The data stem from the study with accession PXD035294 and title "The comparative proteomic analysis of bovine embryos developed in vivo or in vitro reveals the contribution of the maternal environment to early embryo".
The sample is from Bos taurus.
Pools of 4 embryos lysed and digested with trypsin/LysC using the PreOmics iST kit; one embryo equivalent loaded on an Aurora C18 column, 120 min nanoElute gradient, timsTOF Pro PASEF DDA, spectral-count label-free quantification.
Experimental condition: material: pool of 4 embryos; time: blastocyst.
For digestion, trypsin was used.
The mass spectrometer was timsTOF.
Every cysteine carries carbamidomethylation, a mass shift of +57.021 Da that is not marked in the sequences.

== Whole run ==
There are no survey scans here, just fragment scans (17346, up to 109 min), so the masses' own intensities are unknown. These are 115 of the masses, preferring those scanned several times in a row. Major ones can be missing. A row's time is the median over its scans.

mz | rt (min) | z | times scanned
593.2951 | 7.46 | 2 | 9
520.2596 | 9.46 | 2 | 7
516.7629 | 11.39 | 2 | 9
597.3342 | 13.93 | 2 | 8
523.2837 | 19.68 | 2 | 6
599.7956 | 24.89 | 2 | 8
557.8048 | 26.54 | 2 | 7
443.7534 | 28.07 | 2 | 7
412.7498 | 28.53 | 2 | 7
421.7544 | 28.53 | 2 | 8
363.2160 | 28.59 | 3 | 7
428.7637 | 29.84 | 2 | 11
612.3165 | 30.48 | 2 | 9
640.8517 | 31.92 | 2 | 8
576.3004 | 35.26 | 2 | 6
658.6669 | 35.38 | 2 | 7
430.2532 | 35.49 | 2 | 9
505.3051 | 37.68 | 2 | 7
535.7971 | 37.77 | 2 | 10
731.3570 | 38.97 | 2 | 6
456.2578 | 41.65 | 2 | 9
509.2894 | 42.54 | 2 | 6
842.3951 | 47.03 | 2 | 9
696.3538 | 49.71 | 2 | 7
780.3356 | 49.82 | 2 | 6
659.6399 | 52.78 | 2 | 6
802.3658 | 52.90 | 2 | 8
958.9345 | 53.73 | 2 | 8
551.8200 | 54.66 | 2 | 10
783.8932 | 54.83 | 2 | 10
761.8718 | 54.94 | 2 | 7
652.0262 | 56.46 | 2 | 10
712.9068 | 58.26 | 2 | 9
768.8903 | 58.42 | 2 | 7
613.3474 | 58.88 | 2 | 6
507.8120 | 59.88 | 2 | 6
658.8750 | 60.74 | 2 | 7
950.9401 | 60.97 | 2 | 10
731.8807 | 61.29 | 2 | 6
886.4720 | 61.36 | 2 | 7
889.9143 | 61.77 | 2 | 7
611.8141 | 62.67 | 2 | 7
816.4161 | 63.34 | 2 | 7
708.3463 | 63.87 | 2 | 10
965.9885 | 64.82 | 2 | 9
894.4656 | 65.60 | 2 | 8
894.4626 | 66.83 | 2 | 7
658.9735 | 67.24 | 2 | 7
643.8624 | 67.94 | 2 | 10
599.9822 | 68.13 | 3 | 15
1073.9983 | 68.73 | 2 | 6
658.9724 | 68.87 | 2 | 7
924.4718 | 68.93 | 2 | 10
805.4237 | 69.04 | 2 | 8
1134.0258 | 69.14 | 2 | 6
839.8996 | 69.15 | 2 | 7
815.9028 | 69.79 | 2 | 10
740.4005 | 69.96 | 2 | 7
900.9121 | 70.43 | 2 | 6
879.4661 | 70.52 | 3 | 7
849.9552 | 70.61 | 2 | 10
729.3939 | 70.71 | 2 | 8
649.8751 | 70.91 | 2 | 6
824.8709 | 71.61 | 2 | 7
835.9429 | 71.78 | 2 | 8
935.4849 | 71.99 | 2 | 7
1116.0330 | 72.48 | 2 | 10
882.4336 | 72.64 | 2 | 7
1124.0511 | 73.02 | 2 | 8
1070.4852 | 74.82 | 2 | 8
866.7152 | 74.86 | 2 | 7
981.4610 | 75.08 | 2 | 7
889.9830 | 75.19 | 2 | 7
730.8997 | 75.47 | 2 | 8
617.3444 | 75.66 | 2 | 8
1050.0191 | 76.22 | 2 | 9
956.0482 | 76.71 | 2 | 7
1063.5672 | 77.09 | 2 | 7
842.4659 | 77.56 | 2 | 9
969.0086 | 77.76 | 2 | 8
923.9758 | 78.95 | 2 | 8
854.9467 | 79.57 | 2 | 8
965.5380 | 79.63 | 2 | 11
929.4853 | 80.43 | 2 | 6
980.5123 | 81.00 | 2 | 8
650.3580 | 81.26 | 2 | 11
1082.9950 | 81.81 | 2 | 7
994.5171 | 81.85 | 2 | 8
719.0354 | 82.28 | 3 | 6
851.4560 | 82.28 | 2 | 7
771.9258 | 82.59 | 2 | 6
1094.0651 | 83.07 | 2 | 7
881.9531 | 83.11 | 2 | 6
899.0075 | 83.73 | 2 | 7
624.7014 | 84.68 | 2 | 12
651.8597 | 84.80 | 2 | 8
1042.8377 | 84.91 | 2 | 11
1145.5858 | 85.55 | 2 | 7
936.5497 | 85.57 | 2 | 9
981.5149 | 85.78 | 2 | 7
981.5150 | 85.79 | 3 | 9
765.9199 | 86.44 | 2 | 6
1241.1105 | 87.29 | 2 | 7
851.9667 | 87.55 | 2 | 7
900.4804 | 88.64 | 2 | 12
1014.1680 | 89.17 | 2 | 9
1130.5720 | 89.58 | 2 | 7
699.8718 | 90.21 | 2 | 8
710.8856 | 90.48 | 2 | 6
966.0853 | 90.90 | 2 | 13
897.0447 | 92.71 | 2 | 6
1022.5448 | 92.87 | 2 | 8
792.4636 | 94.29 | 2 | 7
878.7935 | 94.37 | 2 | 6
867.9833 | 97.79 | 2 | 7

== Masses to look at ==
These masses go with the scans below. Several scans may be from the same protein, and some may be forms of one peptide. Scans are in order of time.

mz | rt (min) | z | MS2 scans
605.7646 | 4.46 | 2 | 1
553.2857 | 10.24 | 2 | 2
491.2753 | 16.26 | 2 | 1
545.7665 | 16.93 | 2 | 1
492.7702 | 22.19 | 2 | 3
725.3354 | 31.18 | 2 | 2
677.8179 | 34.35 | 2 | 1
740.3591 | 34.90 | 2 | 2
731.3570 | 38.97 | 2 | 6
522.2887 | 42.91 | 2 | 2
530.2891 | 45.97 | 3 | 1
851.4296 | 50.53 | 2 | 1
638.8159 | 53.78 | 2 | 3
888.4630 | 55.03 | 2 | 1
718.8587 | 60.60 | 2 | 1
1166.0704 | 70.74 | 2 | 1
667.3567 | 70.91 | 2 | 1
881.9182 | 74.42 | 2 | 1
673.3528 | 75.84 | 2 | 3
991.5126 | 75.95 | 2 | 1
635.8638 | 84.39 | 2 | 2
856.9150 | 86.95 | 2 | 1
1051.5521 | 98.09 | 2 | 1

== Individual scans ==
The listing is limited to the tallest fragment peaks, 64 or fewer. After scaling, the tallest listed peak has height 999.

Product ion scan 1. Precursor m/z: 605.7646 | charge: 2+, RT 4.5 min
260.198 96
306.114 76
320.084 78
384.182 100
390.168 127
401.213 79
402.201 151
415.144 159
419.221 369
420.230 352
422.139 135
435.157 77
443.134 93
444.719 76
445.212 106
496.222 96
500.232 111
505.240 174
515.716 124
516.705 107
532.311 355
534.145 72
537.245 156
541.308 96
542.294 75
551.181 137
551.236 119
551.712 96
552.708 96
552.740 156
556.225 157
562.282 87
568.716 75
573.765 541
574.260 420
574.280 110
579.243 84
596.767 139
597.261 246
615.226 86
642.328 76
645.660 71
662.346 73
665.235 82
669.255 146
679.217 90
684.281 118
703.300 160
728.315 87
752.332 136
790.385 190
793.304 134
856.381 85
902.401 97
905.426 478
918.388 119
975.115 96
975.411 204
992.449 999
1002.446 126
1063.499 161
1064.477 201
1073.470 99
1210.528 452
Best match: M[+15.9949]ASDEEIQGSK
Estimated confidence: 99%
Source protein: Palladin, cytoskeletal associated protein (PALLD, A0A3Q1MYK9)
Ion assignments:
- 306.114: b3
- 401.213: y4-H2O
- 402.201: y4-NH3
- 419.221: y4
- 500.232: internal-EEIQ
- 532.311: y5
- 573.765: prec-CH4SO^2+
- 596.767: prec-H2O^2+
- 597.261: prec-NH3^2+
- 615.226: b6-CH4SO
- 679.217: b6
- 728.315: b7-CH4SO
- 790.385: y7
- 905.426: y8
- 975.411: y9-NH3
- 992.449: y9
- 1063.499: y10
- 1210.528: prec

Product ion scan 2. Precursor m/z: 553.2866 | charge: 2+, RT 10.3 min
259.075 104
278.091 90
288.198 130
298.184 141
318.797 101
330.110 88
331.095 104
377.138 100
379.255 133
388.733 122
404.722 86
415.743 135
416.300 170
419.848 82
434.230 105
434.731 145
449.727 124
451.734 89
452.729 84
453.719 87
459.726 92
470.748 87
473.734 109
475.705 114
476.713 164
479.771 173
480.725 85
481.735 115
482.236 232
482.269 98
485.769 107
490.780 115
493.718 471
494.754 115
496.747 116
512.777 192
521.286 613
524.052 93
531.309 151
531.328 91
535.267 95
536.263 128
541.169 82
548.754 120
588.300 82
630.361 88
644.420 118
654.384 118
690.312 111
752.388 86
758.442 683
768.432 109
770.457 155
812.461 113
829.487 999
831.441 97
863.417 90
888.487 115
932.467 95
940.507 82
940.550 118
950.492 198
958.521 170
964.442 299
Best match: M[+15.9949]EANIDRIK
Estimated confidence: 99%
Source protein: Guanine nucleotide-binding protein G(I)/G(S)/G(O) subunit gamma-2 (GNG2, P63212)
Ion assignments:
- 259.075: b2-H2O
- 330.110: b3-H2O
- 416.300: y3
- 479.771: y8^2+
- 521.286: prec-CH4SO^2+
- 531.328: y4
- 644.420: y5
- 758.442: y6
- 812.461: y7-NH3
- 829.487: y7
- 940.507: y8-H2O
- 958.521: y8

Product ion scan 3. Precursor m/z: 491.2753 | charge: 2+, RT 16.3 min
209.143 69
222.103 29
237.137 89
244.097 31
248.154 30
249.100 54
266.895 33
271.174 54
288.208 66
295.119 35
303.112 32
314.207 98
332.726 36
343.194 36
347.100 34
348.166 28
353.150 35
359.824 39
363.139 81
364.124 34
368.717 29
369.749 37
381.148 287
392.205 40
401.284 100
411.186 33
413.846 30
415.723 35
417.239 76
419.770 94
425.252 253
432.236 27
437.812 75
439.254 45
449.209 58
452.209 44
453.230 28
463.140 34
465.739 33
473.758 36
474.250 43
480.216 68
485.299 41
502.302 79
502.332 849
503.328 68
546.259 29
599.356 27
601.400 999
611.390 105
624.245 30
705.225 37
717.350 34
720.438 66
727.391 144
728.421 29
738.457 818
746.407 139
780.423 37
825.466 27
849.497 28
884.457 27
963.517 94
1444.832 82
Best match: DQHVTIIR
Estimated confidence: 99%
Source protein: Metalloendopeptidase (TLL2, F1MF35)
Ion assignments:
- 271.174: y2-NH3
- 314.207: internal-VTI
- 353.150: a3
- 363.139: b3-H2O
- 364.124: b3-NH3
- 381.148: b3
- 401.284: y3
- 425.252: y7-NH3^2+
- 480.216: b4
- 485.299: y4-NH3
- 502.332: y4
- 601.400: y5
- 720.438: y6-H2O
- 738.457: y6
- 849.497: y7-NH3

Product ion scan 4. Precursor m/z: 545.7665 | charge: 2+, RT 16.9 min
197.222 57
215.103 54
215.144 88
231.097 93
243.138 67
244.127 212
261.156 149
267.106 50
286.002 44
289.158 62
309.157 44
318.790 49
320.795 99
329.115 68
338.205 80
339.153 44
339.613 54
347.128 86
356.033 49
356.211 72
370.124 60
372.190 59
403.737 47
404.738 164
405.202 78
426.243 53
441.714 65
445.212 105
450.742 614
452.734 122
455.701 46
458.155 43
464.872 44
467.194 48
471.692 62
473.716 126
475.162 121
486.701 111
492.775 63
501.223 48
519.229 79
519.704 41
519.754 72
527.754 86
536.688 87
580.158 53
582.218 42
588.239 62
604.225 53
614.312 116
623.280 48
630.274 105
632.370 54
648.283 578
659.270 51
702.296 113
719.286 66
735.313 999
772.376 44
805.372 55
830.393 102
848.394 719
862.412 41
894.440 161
Best match: ELLSEEENK
Estimated confidence: 99%
Source protein: SAFB-like transcription modulator (SLTM, A0A3Q1NB02)
Ion assignments:
- 243.138: b2
- 244.127: y2-NH3
- 261.156: y2
- 338.205: b3-H2O
- 356.211: b3
- 372.190: y3-H2O
- 501.223: y4-H2O
- 630.274: y5-H2O
- 648.283: y5
- 735.313: y6
- 830.393: b7
- 848.394: y7

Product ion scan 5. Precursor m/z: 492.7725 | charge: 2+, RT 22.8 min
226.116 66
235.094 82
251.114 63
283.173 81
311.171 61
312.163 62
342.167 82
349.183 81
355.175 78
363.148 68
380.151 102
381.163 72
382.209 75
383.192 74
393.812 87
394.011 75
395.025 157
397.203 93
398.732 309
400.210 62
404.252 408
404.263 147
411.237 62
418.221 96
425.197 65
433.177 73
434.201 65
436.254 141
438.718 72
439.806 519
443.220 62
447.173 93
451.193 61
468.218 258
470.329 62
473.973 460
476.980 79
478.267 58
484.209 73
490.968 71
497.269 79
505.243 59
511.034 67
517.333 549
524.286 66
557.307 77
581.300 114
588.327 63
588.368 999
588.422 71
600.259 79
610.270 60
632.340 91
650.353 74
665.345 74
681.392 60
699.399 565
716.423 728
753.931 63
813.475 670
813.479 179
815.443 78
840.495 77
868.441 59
Best match: GGGPQAISIGK
Estimated confidence: 99%
Source protein: Metalloendopeptidase (TLL2, F1MF35)
Ion assignments:
- 226.116: internal-PQ
- 251.114: b4-H2O
- 380.151: b5-NH3
- 398.732: y8-NH3^2+
- 404.252: y4
- 451.193: b6-NH3
- 468.218: b6
- 497.269: internal-PQAIS
- 517.333: y5
- 581.300: b7
- 588.368: y6
- 699.399: y7-NH3
- 716.423: y7
- 813.479: y8

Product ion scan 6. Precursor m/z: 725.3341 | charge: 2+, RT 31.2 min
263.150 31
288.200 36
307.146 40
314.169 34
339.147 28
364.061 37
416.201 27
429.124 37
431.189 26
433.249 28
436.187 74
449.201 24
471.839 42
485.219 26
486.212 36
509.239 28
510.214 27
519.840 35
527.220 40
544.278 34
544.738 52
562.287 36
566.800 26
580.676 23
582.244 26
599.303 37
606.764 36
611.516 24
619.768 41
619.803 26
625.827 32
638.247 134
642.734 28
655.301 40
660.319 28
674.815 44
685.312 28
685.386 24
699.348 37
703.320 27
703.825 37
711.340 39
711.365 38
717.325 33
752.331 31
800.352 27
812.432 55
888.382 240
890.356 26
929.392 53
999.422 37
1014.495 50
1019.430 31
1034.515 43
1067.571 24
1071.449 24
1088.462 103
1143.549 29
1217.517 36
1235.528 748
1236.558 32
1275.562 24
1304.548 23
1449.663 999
Best match: TIFAEHISDECK
Estimated confidence: 99%
Source protein: Large ribosomal subunit protein uL3 (RPL3, P39872)
Ion assignments:
- 307.146: y2
- 433.249: b4
- 436.187: y3
- 485.219: internal-FAEH
- 544.278: b5-H2O
- 544.738: y9^2+
- 562.287: b5
- 638.247: y5
- 674.815: y11^2+
- 699.348: b6
- 812.432: b7
- 888.382: y7
- 999.422: y8-H2O
- 1014.495: b9
- 1071.449: y9-NH3
- 1088.462: y9
- 1143.549: b10
- 1217.517: y10-H2O
- 1235.528: y10
- 1449.663: prec

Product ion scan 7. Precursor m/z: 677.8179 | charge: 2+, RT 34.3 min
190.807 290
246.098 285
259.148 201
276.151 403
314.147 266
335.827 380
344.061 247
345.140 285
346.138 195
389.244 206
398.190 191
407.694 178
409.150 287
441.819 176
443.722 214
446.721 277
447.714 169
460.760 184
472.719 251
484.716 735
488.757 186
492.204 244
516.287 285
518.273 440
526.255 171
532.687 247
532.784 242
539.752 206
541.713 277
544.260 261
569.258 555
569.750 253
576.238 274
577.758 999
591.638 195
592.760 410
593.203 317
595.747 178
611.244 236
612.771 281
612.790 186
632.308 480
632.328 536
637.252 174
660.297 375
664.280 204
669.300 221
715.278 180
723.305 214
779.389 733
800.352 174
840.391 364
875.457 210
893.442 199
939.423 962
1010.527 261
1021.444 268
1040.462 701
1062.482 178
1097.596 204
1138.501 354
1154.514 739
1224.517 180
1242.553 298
Best match: LSNTCFNEIEK
Estimated confidence: 99%
Source protein: ADP-ribosylation factor GTPase-activating protein 3 (ARFGAP3, Q17R07)
Ion assignments:
- 276.151: y2
- 389.244: y3
- 409.150: internal-TCF
- 518.273: y4
- 569.258: y9-NH3^2+
- 576.238: b5
- 577.758: y9^2+
- 612.771: y10-NH3^2+
- 632.328: y5
- 669.300: prec-NH3^2+
- 723.305: b6
- 779.389: y6
- 939.423: y7
- 1040.462: y8
- 1154.514: y9
- 1224.517: y10-NH3

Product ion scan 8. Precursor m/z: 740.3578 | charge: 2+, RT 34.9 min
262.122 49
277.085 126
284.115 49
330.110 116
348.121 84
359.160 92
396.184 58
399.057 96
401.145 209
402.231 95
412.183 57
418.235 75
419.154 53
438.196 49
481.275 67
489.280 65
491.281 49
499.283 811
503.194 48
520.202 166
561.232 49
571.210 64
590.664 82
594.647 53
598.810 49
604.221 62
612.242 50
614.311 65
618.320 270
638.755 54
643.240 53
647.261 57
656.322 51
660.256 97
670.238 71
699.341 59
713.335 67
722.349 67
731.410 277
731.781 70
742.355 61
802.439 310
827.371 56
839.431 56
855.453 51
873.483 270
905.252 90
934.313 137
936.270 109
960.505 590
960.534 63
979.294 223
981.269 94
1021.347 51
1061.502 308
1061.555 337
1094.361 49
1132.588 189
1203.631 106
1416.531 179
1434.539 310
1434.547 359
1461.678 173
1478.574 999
Best match: EM[+15.9949]AATSAAIEAATAR
Estimated confidence: 99%
Source protein: Huntingtin-interacting protein 1 (HIP1, F1MWF0)
Ion assignments:
- 277.085: b2
- 330.110: b3-H2O
- 348.121: b3
- 401.145: b4-H2O
- 418.235: y4
- 419.154: b4
- 489.280: y5
- 520.202: b5
- 618.320: y6
- 660.256: b7-H2O
- 731.410: y7
- 802.439: y8
- 855.453: y9-H2O
- 873.483: y9
- 960.505: y10
- 1061.555: y11
- 1132.588: y12
- 1203.631: y13

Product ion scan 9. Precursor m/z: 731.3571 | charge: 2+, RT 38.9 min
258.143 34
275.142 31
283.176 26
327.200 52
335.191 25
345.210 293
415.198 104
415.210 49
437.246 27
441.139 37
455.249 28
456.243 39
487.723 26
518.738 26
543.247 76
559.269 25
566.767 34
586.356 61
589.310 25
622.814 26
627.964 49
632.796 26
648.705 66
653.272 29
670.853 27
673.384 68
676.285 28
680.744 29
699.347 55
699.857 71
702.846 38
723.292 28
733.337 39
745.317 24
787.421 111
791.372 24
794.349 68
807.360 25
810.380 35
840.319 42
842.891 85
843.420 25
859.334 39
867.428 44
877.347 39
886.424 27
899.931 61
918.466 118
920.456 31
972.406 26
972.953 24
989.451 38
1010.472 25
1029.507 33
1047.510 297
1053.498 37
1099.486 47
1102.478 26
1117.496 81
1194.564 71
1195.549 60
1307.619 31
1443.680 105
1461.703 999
Best match: GPIM[+15.9949]EMNSIQPTK
Estimated confidence: 99%
Source protein: Solute carrier family 2, facilitated glucose transporter member 3 (SLC2A3, P58352)
Ion assignments:
- 327.200: y3-H2O
- 345.210: y3
- 415.198: b4
- 456.243: y4-NH3
- 586.356: y5
- 673.384: y6
- 702.846: y12^2+
- 787.421: y7
- 859.334: b8-NH3
- 918.466: y8
- 972.406: b9-NH3
- 989.451: b9
- 1029.507: y9-H2O
- 1047.510: y9
- 1053.498: b10-CH4SO
- 1099.486: b10-H2O
- 1117.496: b10
- 1194.564: y10
- 1307.619: y11
- 1461.703: prec

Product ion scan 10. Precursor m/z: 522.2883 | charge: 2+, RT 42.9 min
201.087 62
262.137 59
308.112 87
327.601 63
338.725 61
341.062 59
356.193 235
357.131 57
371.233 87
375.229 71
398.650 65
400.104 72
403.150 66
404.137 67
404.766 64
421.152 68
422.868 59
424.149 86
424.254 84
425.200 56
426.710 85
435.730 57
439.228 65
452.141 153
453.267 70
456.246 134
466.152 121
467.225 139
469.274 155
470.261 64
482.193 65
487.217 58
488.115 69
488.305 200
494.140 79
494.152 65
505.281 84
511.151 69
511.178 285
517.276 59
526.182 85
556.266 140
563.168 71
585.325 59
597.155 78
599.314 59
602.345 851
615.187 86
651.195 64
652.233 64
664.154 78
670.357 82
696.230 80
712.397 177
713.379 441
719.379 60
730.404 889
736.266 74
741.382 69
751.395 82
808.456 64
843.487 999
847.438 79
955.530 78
Best match: AEIQNLLDK
Estimated confidence: 99%
Source protein: Coiled-coil domain containing 186 (CCDC186, F1MFA7)
Ion assignments:
- 201.087: b2
- 262.137: y2
- 356.193: internal-IQN
- 425.200: b4-NH3
- 469.274: internal-IQNL
- 488.305: y4
- 556.266: b5
- 585.325: y5-NH3
- 602.345: y5
- 712.397: y6-H2O
- 713.379: y6-NH3
- 730.404: y6
- 843.487: y7

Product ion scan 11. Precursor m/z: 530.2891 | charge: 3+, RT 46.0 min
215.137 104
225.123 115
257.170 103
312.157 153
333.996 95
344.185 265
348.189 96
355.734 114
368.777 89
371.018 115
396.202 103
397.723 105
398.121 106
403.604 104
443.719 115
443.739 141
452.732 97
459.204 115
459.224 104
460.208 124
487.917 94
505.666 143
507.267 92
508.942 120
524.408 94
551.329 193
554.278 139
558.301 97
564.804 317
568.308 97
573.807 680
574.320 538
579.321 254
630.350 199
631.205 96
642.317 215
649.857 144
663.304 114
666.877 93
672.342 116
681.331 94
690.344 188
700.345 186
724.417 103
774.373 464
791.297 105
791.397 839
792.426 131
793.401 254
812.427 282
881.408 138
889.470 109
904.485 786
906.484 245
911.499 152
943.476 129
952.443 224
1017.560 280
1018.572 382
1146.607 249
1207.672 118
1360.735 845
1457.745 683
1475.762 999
Best match: IDTIEIITDRQSGK
Estimated confidence: 99%
Source protein: Heterogeneous nuclear ribonucleoproteins A2/B1 (HNRNPA2B1, Q2HJ60)
Ion assignments:
- 215.137: internal-TI
- 312.157: b3-H2O
- 396.202: y7^2+
- 443.739: y8-H2O^2+
- 459.204: internal-DTIE
- 554.278: b5-H2O
- 558.301: y5-NH3
- 564.804: y10-H2O^2+
- 573.807: y10^2+
- 630.350: y11^2+
- 672.342: y6-H2O
- 690.344: y6
- 774.373: y7-NH3
- 791.397: y7
- 904.485: y8
- 1017.560: y9
- 1146.607: y10
- 1360.735: y12
- 1457.745: y13-H2O
- 1475.762: y13

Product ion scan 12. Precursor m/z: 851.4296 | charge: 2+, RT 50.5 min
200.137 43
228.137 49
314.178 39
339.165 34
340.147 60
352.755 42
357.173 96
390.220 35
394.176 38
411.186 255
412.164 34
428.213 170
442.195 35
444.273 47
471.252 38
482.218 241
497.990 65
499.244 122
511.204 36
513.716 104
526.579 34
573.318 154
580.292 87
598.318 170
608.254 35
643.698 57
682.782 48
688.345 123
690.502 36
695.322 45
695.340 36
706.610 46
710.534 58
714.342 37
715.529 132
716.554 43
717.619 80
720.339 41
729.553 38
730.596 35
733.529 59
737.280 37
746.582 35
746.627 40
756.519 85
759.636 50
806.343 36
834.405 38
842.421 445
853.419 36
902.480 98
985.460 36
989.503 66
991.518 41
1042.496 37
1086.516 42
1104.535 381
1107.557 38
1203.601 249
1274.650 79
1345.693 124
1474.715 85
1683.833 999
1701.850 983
Best match: QVEAAVDSTLDETPVK
Estimated confidence: 99%
Source protein: PIN2 (TERF1) interacting telomerase inhibitor 1 (PINX1, Q3T0T3)
Ion assignments:
- 200.137: a2
- 228.137: b2
- 339.165: b3-H2O
- 340.147: b3-NH3
- 357.173: b3
- 411.186: b4-NH3
- 428.213: b4
- 444.273: y4
- 471.252: a5
- 482.218: b5-NH3
- 499.244: b5
- 573.318: y5
- 598.318: b6
- 688.345: y6
- 695.340: b7-H2O
- 842.421: prec-H2O^2+
- 902.480: y8
- 989.503: y9
- 1086.516: y10-H2O
- 1104.535: y10
- 1203.601: y11
- 1274.650: y12
- 1345.693: y13
- 1474.715: y14
- 1701.850: prec

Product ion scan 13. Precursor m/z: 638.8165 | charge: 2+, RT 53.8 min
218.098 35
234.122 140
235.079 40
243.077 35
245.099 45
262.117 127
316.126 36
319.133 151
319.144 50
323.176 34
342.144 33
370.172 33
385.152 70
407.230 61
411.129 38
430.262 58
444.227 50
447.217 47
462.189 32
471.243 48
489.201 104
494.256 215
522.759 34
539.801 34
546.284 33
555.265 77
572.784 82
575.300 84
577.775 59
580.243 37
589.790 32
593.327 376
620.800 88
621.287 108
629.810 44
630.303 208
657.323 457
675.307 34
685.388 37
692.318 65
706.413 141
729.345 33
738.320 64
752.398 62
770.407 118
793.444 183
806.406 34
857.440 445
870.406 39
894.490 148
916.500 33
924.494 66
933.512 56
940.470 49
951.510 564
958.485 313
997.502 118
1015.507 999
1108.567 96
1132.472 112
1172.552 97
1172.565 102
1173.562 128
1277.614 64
Best match: NFGTSLYSM[+15.9949]IK
Estimated confidence: 99%
Source protein: Annexin A5 (ANXA5, P81287)
Ion assignments:
- 234.122: a2
- 262.117: b2
- 407.230: y3
- 430.262: y4-CH4SO
- 494.256: y4
- 572.784: y10-H2O^2+
- 593.327: y5-CH4SO
- 629.810: prec-H2O^2+
- 630.303: prec-NH3^2+
- 657.323: y5
- 706.413: y6-CH4SO
- 752.398: y6-H2O
- 770.407: y6
- 793.444: y7-CH4SO
- 857.440: y7
- 894.490: y8-CH4SO
- 940.470: y8-H2O
- 951.510: y9-CH4SO
- 958.485: y8
- 997.502: y9-H2O
- 1015.507: y9

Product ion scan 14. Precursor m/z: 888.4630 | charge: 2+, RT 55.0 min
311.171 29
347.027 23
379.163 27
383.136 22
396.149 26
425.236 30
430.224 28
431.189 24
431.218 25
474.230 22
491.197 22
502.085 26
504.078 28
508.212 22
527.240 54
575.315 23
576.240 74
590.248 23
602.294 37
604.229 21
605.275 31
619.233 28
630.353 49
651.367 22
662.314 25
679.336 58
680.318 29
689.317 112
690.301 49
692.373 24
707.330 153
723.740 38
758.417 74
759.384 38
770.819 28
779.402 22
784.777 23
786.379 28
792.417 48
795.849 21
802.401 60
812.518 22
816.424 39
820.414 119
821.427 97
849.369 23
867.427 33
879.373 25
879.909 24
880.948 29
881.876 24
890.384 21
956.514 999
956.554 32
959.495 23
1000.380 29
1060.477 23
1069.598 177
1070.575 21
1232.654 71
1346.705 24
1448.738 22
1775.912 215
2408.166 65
Best match: ISQTNYIPTQQDVLR
Estimated confidence: 90%
Source protein: a variant or close relative of Guanine nucleotide-binding protein G(i) subunit alpha-1 (GNAI1, P63097)
Ion assignments:
- 311.171: b3-H2O
- 430.224: b4
- 431.189: internal-SQTN
- 527.240: b5-NH3
- 630.353: y5
- 679.336: a6
- 689.317: b6-H2O
- 690.301: b6-NH3
- 707.330: b6
- 758.417: y6
- 779.402: y13-H2O^2+
- 792.417: a7
- 802.401: b7-H2O
- 820.414: b7
- 956.514: y8
- 1069.598: y9
- 1232.654: y10
- 1346.705: y11
- 1775.912: prec

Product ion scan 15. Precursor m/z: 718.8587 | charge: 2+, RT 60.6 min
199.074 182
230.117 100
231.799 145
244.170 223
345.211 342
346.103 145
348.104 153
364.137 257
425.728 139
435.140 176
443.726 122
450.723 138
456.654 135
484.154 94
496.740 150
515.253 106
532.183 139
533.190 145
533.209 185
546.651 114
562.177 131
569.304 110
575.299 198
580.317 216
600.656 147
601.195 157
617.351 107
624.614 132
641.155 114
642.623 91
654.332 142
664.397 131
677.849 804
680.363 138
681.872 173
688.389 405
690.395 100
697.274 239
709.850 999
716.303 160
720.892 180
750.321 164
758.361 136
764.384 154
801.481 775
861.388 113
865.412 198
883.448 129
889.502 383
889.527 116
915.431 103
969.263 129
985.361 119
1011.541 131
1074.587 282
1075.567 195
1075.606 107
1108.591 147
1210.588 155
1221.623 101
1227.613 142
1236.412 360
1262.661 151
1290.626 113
Best match: QSM[+15.9949]WSLLTETPK
Estimated confidence: 99%
Source protein: Condensin complex subunit 2 (NCAPH, A0AAA9SGA9)
Ion assignments:
- 199.074: b2-NH3
- 244.170: y2
- 345.211: y3
- 346.103: b3-NH3
- 532.183: b4-NH3
- 575.299: y5
- 688.389: y6
- 709.850: prec-H2O^2+
- 801.481: y7
- 1074.587: y9
- 1221.623: y10
- 1290.626: b11

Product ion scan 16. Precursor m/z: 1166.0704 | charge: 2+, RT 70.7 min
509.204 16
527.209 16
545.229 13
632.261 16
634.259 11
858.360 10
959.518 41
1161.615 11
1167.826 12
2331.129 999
Best match: AGSQSGGSPEASGVTVSDVQELIR
Estimated confidence: 60%
Source protein: 26S proteasome non-ATPase regulatory subunit 9 (PSMD9, Q3SZ19), if the peptide is right
Ion assignments:
- 545.229: b7
- 632.261: b8
- 858.360: b10
- 959.518: y8
- 2331.129: prec

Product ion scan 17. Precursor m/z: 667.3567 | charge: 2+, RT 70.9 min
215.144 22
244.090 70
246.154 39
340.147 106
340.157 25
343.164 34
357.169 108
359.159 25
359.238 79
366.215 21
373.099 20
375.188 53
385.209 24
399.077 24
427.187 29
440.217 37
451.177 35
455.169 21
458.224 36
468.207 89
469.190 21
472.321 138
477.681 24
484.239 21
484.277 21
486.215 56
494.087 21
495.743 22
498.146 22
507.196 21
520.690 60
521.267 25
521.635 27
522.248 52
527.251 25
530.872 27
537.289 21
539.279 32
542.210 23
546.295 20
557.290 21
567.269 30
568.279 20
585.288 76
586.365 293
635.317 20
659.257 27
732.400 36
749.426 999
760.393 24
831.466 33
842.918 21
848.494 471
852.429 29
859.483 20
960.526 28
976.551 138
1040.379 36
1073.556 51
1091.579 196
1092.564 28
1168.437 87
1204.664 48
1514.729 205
Best match: ELDQVYNLIAR
Estimated confidence: 99%
Source protein: Carotenoid-cleaving dioxygenase, mitochondrial (BCO2, F1N2Z9)
Ion assignments:
- 244.090: internal-DQ
- 246.154: y2
- 340.147: b3-H2O
- 359.238: y3
- 458.224: a4
- 468.207: b4-H2O
- 469.190: b4-NH3
- 472.321: y4
- 486.215: b4
- 537.289: y9-H2O^2+
- 546.295: y9^2+
- 557.290: a5
- 567.269: b5-H2O
- 585.288: b5
- 586.365: y5
- 732.400: y6-NH3
- 749.426: y6
- 831.466: y7-NH3
- 848.494: y7
- 976.551: y8
- 1091.579: y9
- 1204.664: y10

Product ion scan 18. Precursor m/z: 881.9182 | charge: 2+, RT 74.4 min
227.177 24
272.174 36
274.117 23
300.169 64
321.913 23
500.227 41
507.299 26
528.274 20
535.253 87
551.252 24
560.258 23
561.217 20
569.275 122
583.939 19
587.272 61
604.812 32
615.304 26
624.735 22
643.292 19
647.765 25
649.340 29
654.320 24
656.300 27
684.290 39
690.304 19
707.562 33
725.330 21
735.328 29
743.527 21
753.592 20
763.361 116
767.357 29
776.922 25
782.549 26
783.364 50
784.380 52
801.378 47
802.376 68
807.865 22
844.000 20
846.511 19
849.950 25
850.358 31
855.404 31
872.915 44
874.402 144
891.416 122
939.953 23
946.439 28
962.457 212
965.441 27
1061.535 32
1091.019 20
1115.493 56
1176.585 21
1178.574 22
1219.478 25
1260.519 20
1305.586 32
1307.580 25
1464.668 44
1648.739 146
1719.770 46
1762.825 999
Best match: LWGTEDVAQDIQEMK
Estimated confidence: 99%
Source protein: Solute carrier family 2, facilitated glucose transporter member 3 (SLC2A3, P58352)
Ion assignments:
- 272.174: a2
- 300.169: b2
- 535.253: y4
- 569.275: b5-H2O
- 587.272: b5
- 684.290: b6-H2O
- 763.361: y6
- 783.364: b7-H2O
- 801.378: b7
- 872.915: prec-H2O^2+
- 874.402: y7-NH3
- 891.416: y7
- 962.457: y8
- 1061.535: y9
- 1115.493: b10
- 1305.586: y11
- 1762.825: prec

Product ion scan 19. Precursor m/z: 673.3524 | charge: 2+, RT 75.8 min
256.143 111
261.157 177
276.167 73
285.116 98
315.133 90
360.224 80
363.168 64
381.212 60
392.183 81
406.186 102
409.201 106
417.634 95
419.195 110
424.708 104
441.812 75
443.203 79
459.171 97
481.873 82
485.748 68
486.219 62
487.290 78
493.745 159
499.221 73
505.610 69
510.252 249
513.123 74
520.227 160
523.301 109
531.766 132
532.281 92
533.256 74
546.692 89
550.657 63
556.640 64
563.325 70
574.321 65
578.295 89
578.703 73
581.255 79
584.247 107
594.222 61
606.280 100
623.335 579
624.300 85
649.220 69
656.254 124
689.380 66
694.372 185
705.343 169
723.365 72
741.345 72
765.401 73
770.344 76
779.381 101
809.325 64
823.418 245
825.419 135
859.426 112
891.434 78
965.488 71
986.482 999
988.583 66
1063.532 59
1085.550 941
Best match: FLVYEALEYAK
Estimated confidence: 99%
Source protein: Regulator of microtubule dynamics protein 1 (RMDN1, Q32KL4)
Ion assignments:
- 261.157: b2
- 360.224: b3
- 381.212: y3
- 493.745: y8^2+
- 510.252: y4
- 523.301: b4
- 623.335: y5
- 694.372: y6
- 705.343: b6-H2O
- 723.365: b6
- 823.418: y7
- 965.488: b8
- 986.482: y8
- 1085.550: y9

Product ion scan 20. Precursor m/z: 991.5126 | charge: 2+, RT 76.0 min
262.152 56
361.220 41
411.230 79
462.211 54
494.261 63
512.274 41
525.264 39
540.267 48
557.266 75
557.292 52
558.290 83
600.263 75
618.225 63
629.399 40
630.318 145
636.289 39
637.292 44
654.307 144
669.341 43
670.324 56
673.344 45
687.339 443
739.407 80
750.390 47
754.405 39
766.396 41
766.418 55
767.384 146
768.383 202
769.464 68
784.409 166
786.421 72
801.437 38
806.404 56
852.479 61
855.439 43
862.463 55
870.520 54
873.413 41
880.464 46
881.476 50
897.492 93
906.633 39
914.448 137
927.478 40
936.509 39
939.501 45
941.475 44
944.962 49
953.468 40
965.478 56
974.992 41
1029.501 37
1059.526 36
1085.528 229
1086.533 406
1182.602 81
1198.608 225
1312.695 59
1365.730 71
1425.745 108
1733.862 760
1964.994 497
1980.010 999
Best match: SLENLNLLGNNLGPDGVSR
Estimated confidence: 90%
Source protein: NLR family pyrin domain containing 13 (NLRP13, G3MYV6)
Ion assignments:
- 262.152: y2
- 361.220: y3
- 540.267: b5-NH3
- 557.292: b5
- 630.318: y6
- 654.307: b6-NH3
- 669.341: y7-H2O
- 670.324: y7-NH3
- 687.339: y7
- 766.418: b7-H2O
- 767.384: b7-NH3
- 784.409: b7
- 880.464: b8-NH3
- 897.492: b8
- 936.509: b9-H2O
- 939.501: y18-NH3^2+
- 1085.528: y11
- 1182.602: b11
- 1198.608: y12
- 1425.745: y14

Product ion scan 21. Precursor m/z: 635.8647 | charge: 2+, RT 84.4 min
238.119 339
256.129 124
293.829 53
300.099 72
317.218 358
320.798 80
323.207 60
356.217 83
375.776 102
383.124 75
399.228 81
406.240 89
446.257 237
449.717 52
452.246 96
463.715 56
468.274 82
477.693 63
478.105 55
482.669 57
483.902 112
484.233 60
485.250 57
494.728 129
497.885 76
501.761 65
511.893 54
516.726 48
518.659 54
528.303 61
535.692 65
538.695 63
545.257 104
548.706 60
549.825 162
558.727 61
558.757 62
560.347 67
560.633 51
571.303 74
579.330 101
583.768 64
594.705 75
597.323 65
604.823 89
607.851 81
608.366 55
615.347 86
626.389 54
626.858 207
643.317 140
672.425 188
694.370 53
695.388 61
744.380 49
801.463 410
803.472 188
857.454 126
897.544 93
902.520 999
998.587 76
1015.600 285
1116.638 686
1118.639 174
Best match: GPTLTEILEGLK
Estimated confidence: 99%
Source protein: Serpin A3-3 (SERPINA3-3, Q3ZEJ6) (or a close relative)
Ion assignments:
- 238.119: b3-H2O
- 256.129: b3
- 317.218: y3
- 356.217: internal-EIL
- 446.257: y4
- 452.246: b5-H2O
- 549.825: y10-H2O^2+
- 626.858: prec-H2O^2+
- 672.425: y6
- 694.370: b7-H2O
- 801.463: y7
- 902.520: y8
- 998.587: y9-NH3
- 1015.600: y9
- 1116.638: y10

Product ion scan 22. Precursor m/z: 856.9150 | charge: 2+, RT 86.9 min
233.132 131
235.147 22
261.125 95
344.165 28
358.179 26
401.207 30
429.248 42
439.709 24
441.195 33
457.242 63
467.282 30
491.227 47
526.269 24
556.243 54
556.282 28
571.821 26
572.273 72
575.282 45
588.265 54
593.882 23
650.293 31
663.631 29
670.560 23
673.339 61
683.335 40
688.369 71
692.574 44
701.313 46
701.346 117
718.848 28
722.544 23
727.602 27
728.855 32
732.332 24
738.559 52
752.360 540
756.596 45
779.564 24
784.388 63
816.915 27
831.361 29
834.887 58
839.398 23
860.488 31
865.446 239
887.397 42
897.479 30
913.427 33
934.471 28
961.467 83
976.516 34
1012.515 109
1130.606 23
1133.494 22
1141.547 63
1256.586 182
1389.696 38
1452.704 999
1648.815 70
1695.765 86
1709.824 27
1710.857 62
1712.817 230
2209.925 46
Best match: M[+15.9949]LPVDEFLPVM[+15.9949]FDK
Estimated confidence: 99%
Source protein: Procollagen galactosyltransferase 1 (COLGALT1, A5PK45)
Ion assignments:
- 233.132: a2
- 261.125: b2
- 344.165: internal-PVM[+15.9949]
- 358.179: b3
- 429.248: a4
- 441.195: internal-PVDE
- 457.242: b4
- 491.227: internal-PVM[+15.9949]F
- 556.243: y4
- 572.273: b5
- 588.265: internal-PVDEF
- 688.369: y6-CH4SO
- 701.313: b6
- 701.346: internal-PVDEFL
- 752.360: y6
- 784.388: b7-CH4SO
- 865.446: y7
- 961.467: b8
- 1012.515: y8
- 1141.547: y9
- 1256.586: y10
- 1452.704: y12
- 1712.817: prec

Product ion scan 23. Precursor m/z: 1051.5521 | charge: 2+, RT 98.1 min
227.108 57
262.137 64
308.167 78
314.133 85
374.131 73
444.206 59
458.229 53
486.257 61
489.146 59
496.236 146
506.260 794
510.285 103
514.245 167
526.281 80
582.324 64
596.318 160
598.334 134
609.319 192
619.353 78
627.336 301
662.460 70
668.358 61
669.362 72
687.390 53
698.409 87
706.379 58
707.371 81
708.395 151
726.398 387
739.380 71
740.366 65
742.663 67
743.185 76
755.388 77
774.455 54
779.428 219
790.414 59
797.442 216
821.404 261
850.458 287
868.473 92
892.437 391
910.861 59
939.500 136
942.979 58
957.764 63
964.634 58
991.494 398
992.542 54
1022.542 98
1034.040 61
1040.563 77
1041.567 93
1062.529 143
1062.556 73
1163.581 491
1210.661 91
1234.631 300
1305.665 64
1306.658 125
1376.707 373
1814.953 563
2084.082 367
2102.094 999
Best match: SLSPELVAAATAVADSLPFDK
Estimated confidence: 99%
Source protein: Small ribosomal subunit protein mS31 (MRPS31, P82925)
Ion assignments:
- 262.137: y2
- 314.133: internal-SPE
- 486.257: a5
- 496.236: b5-H2O
- 506.260: y4
- 514.245: b5
- 609.319: b6-H2O
- 619.353: y5
- 627.336: b6
- 698.409: a7
- 706.379: y6
- 708.395: b7-H2O
- 726.398: b7
- 779.428: b8-H2O
- 797.442: b8
- 821.404: y7
- 850.458: b9-H2O
- 868.473: b9
- 892.437: y8
- 939.500: b10
- 942.979: y19-NH3^2+
- 991.494: y9
- 1022.542: b11-H2O
- 1040.563: b11
- 1041.567: b11 isotope
- 1062.556: y10
- 1163.581: y11
- 1210.661: b13
- 1234.631: y12
- 1305.665: y13
- 1376.707: y14
- 1814.953: y18
- 2102.094: prec

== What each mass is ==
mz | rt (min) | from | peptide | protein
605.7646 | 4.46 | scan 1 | M[+15.9949]ASDEEIQGSK | PALLD
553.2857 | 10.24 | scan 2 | M[+15.9949]EANIDRIK | GNG2
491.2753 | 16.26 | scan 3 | DQHVTIIR | TLL2
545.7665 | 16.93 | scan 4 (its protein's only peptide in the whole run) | ELLSEEENK | SLTM (rests on one peptide)
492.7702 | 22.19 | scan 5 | GGGPQAISIGK | TLL2
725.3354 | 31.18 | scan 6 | TIFAEHISDECK | RPL3
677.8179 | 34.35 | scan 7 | LSNTCFNEIEK | ARFGAP3
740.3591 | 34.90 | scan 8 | EM[+15.9949]AATSAAIEAATAR | HIP1
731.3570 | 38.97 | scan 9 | GPIM[+15.9949]EMNSIQPTK | SLC2A3
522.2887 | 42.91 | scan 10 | AEIQNLLDK | CCDC186
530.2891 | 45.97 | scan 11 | IDTIEIITDRQSGK | HNRNPA2B1
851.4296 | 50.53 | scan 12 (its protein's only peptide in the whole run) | QVEAAVDSTLDETPVK | PINX1 (rests on one peptide)
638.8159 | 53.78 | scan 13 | NFGTSLYSM[+15.9949]IK | ANXA5
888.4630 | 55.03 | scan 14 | ISQTNYIPTQQDVLR | a variant or close relative of GNAI1
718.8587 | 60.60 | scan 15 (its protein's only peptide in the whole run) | QSM[+15.9949]WSLLTETPK | NCAPH (rests on one peptide)
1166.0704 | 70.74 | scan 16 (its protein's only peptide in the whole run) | AGSQSGGSPEASGVTVSDVQELIR (uncertain) | PSMD9, if the peptide is right (rests on one peptide)
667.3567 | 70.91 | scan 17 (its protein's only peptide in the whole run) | ELDQVYNLIAR | BCO2 (rests on one peptide)
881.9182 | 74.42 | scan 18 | LWGTEDVAQDIQEMK | SLC2A3
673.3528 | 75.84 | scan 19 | FLVYEALEYAK | RMDN1
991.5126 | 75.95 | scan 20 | SLENLNLLGNNLGPDGVSR | NLRP13
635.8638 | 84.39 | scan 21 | GPTLTEILEGLK | SERPINA3-3 (or a close relative)
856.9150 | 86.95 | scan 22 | M[+15.9949]LPVDEFLPVM[+15.9949]FDK | COLGALT1
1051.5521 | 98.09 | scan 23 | SLSPELVAAATAVADSLPFDK | MRPS31

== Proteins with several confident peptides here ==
- Scans 3 and 5: 2 peptides of Metalloendopeptidase (TLL2, F1MF35). These scans cover residues 227-237 and 265-272 of its 1020 residues.
- Scans 9 and 18: 2 peptides of Solute carrier family 2, facilitated glucose transporter member 3 (SLC2A3, P58352). These scans cover residues 229-243 and 478-490 of its 494 residues.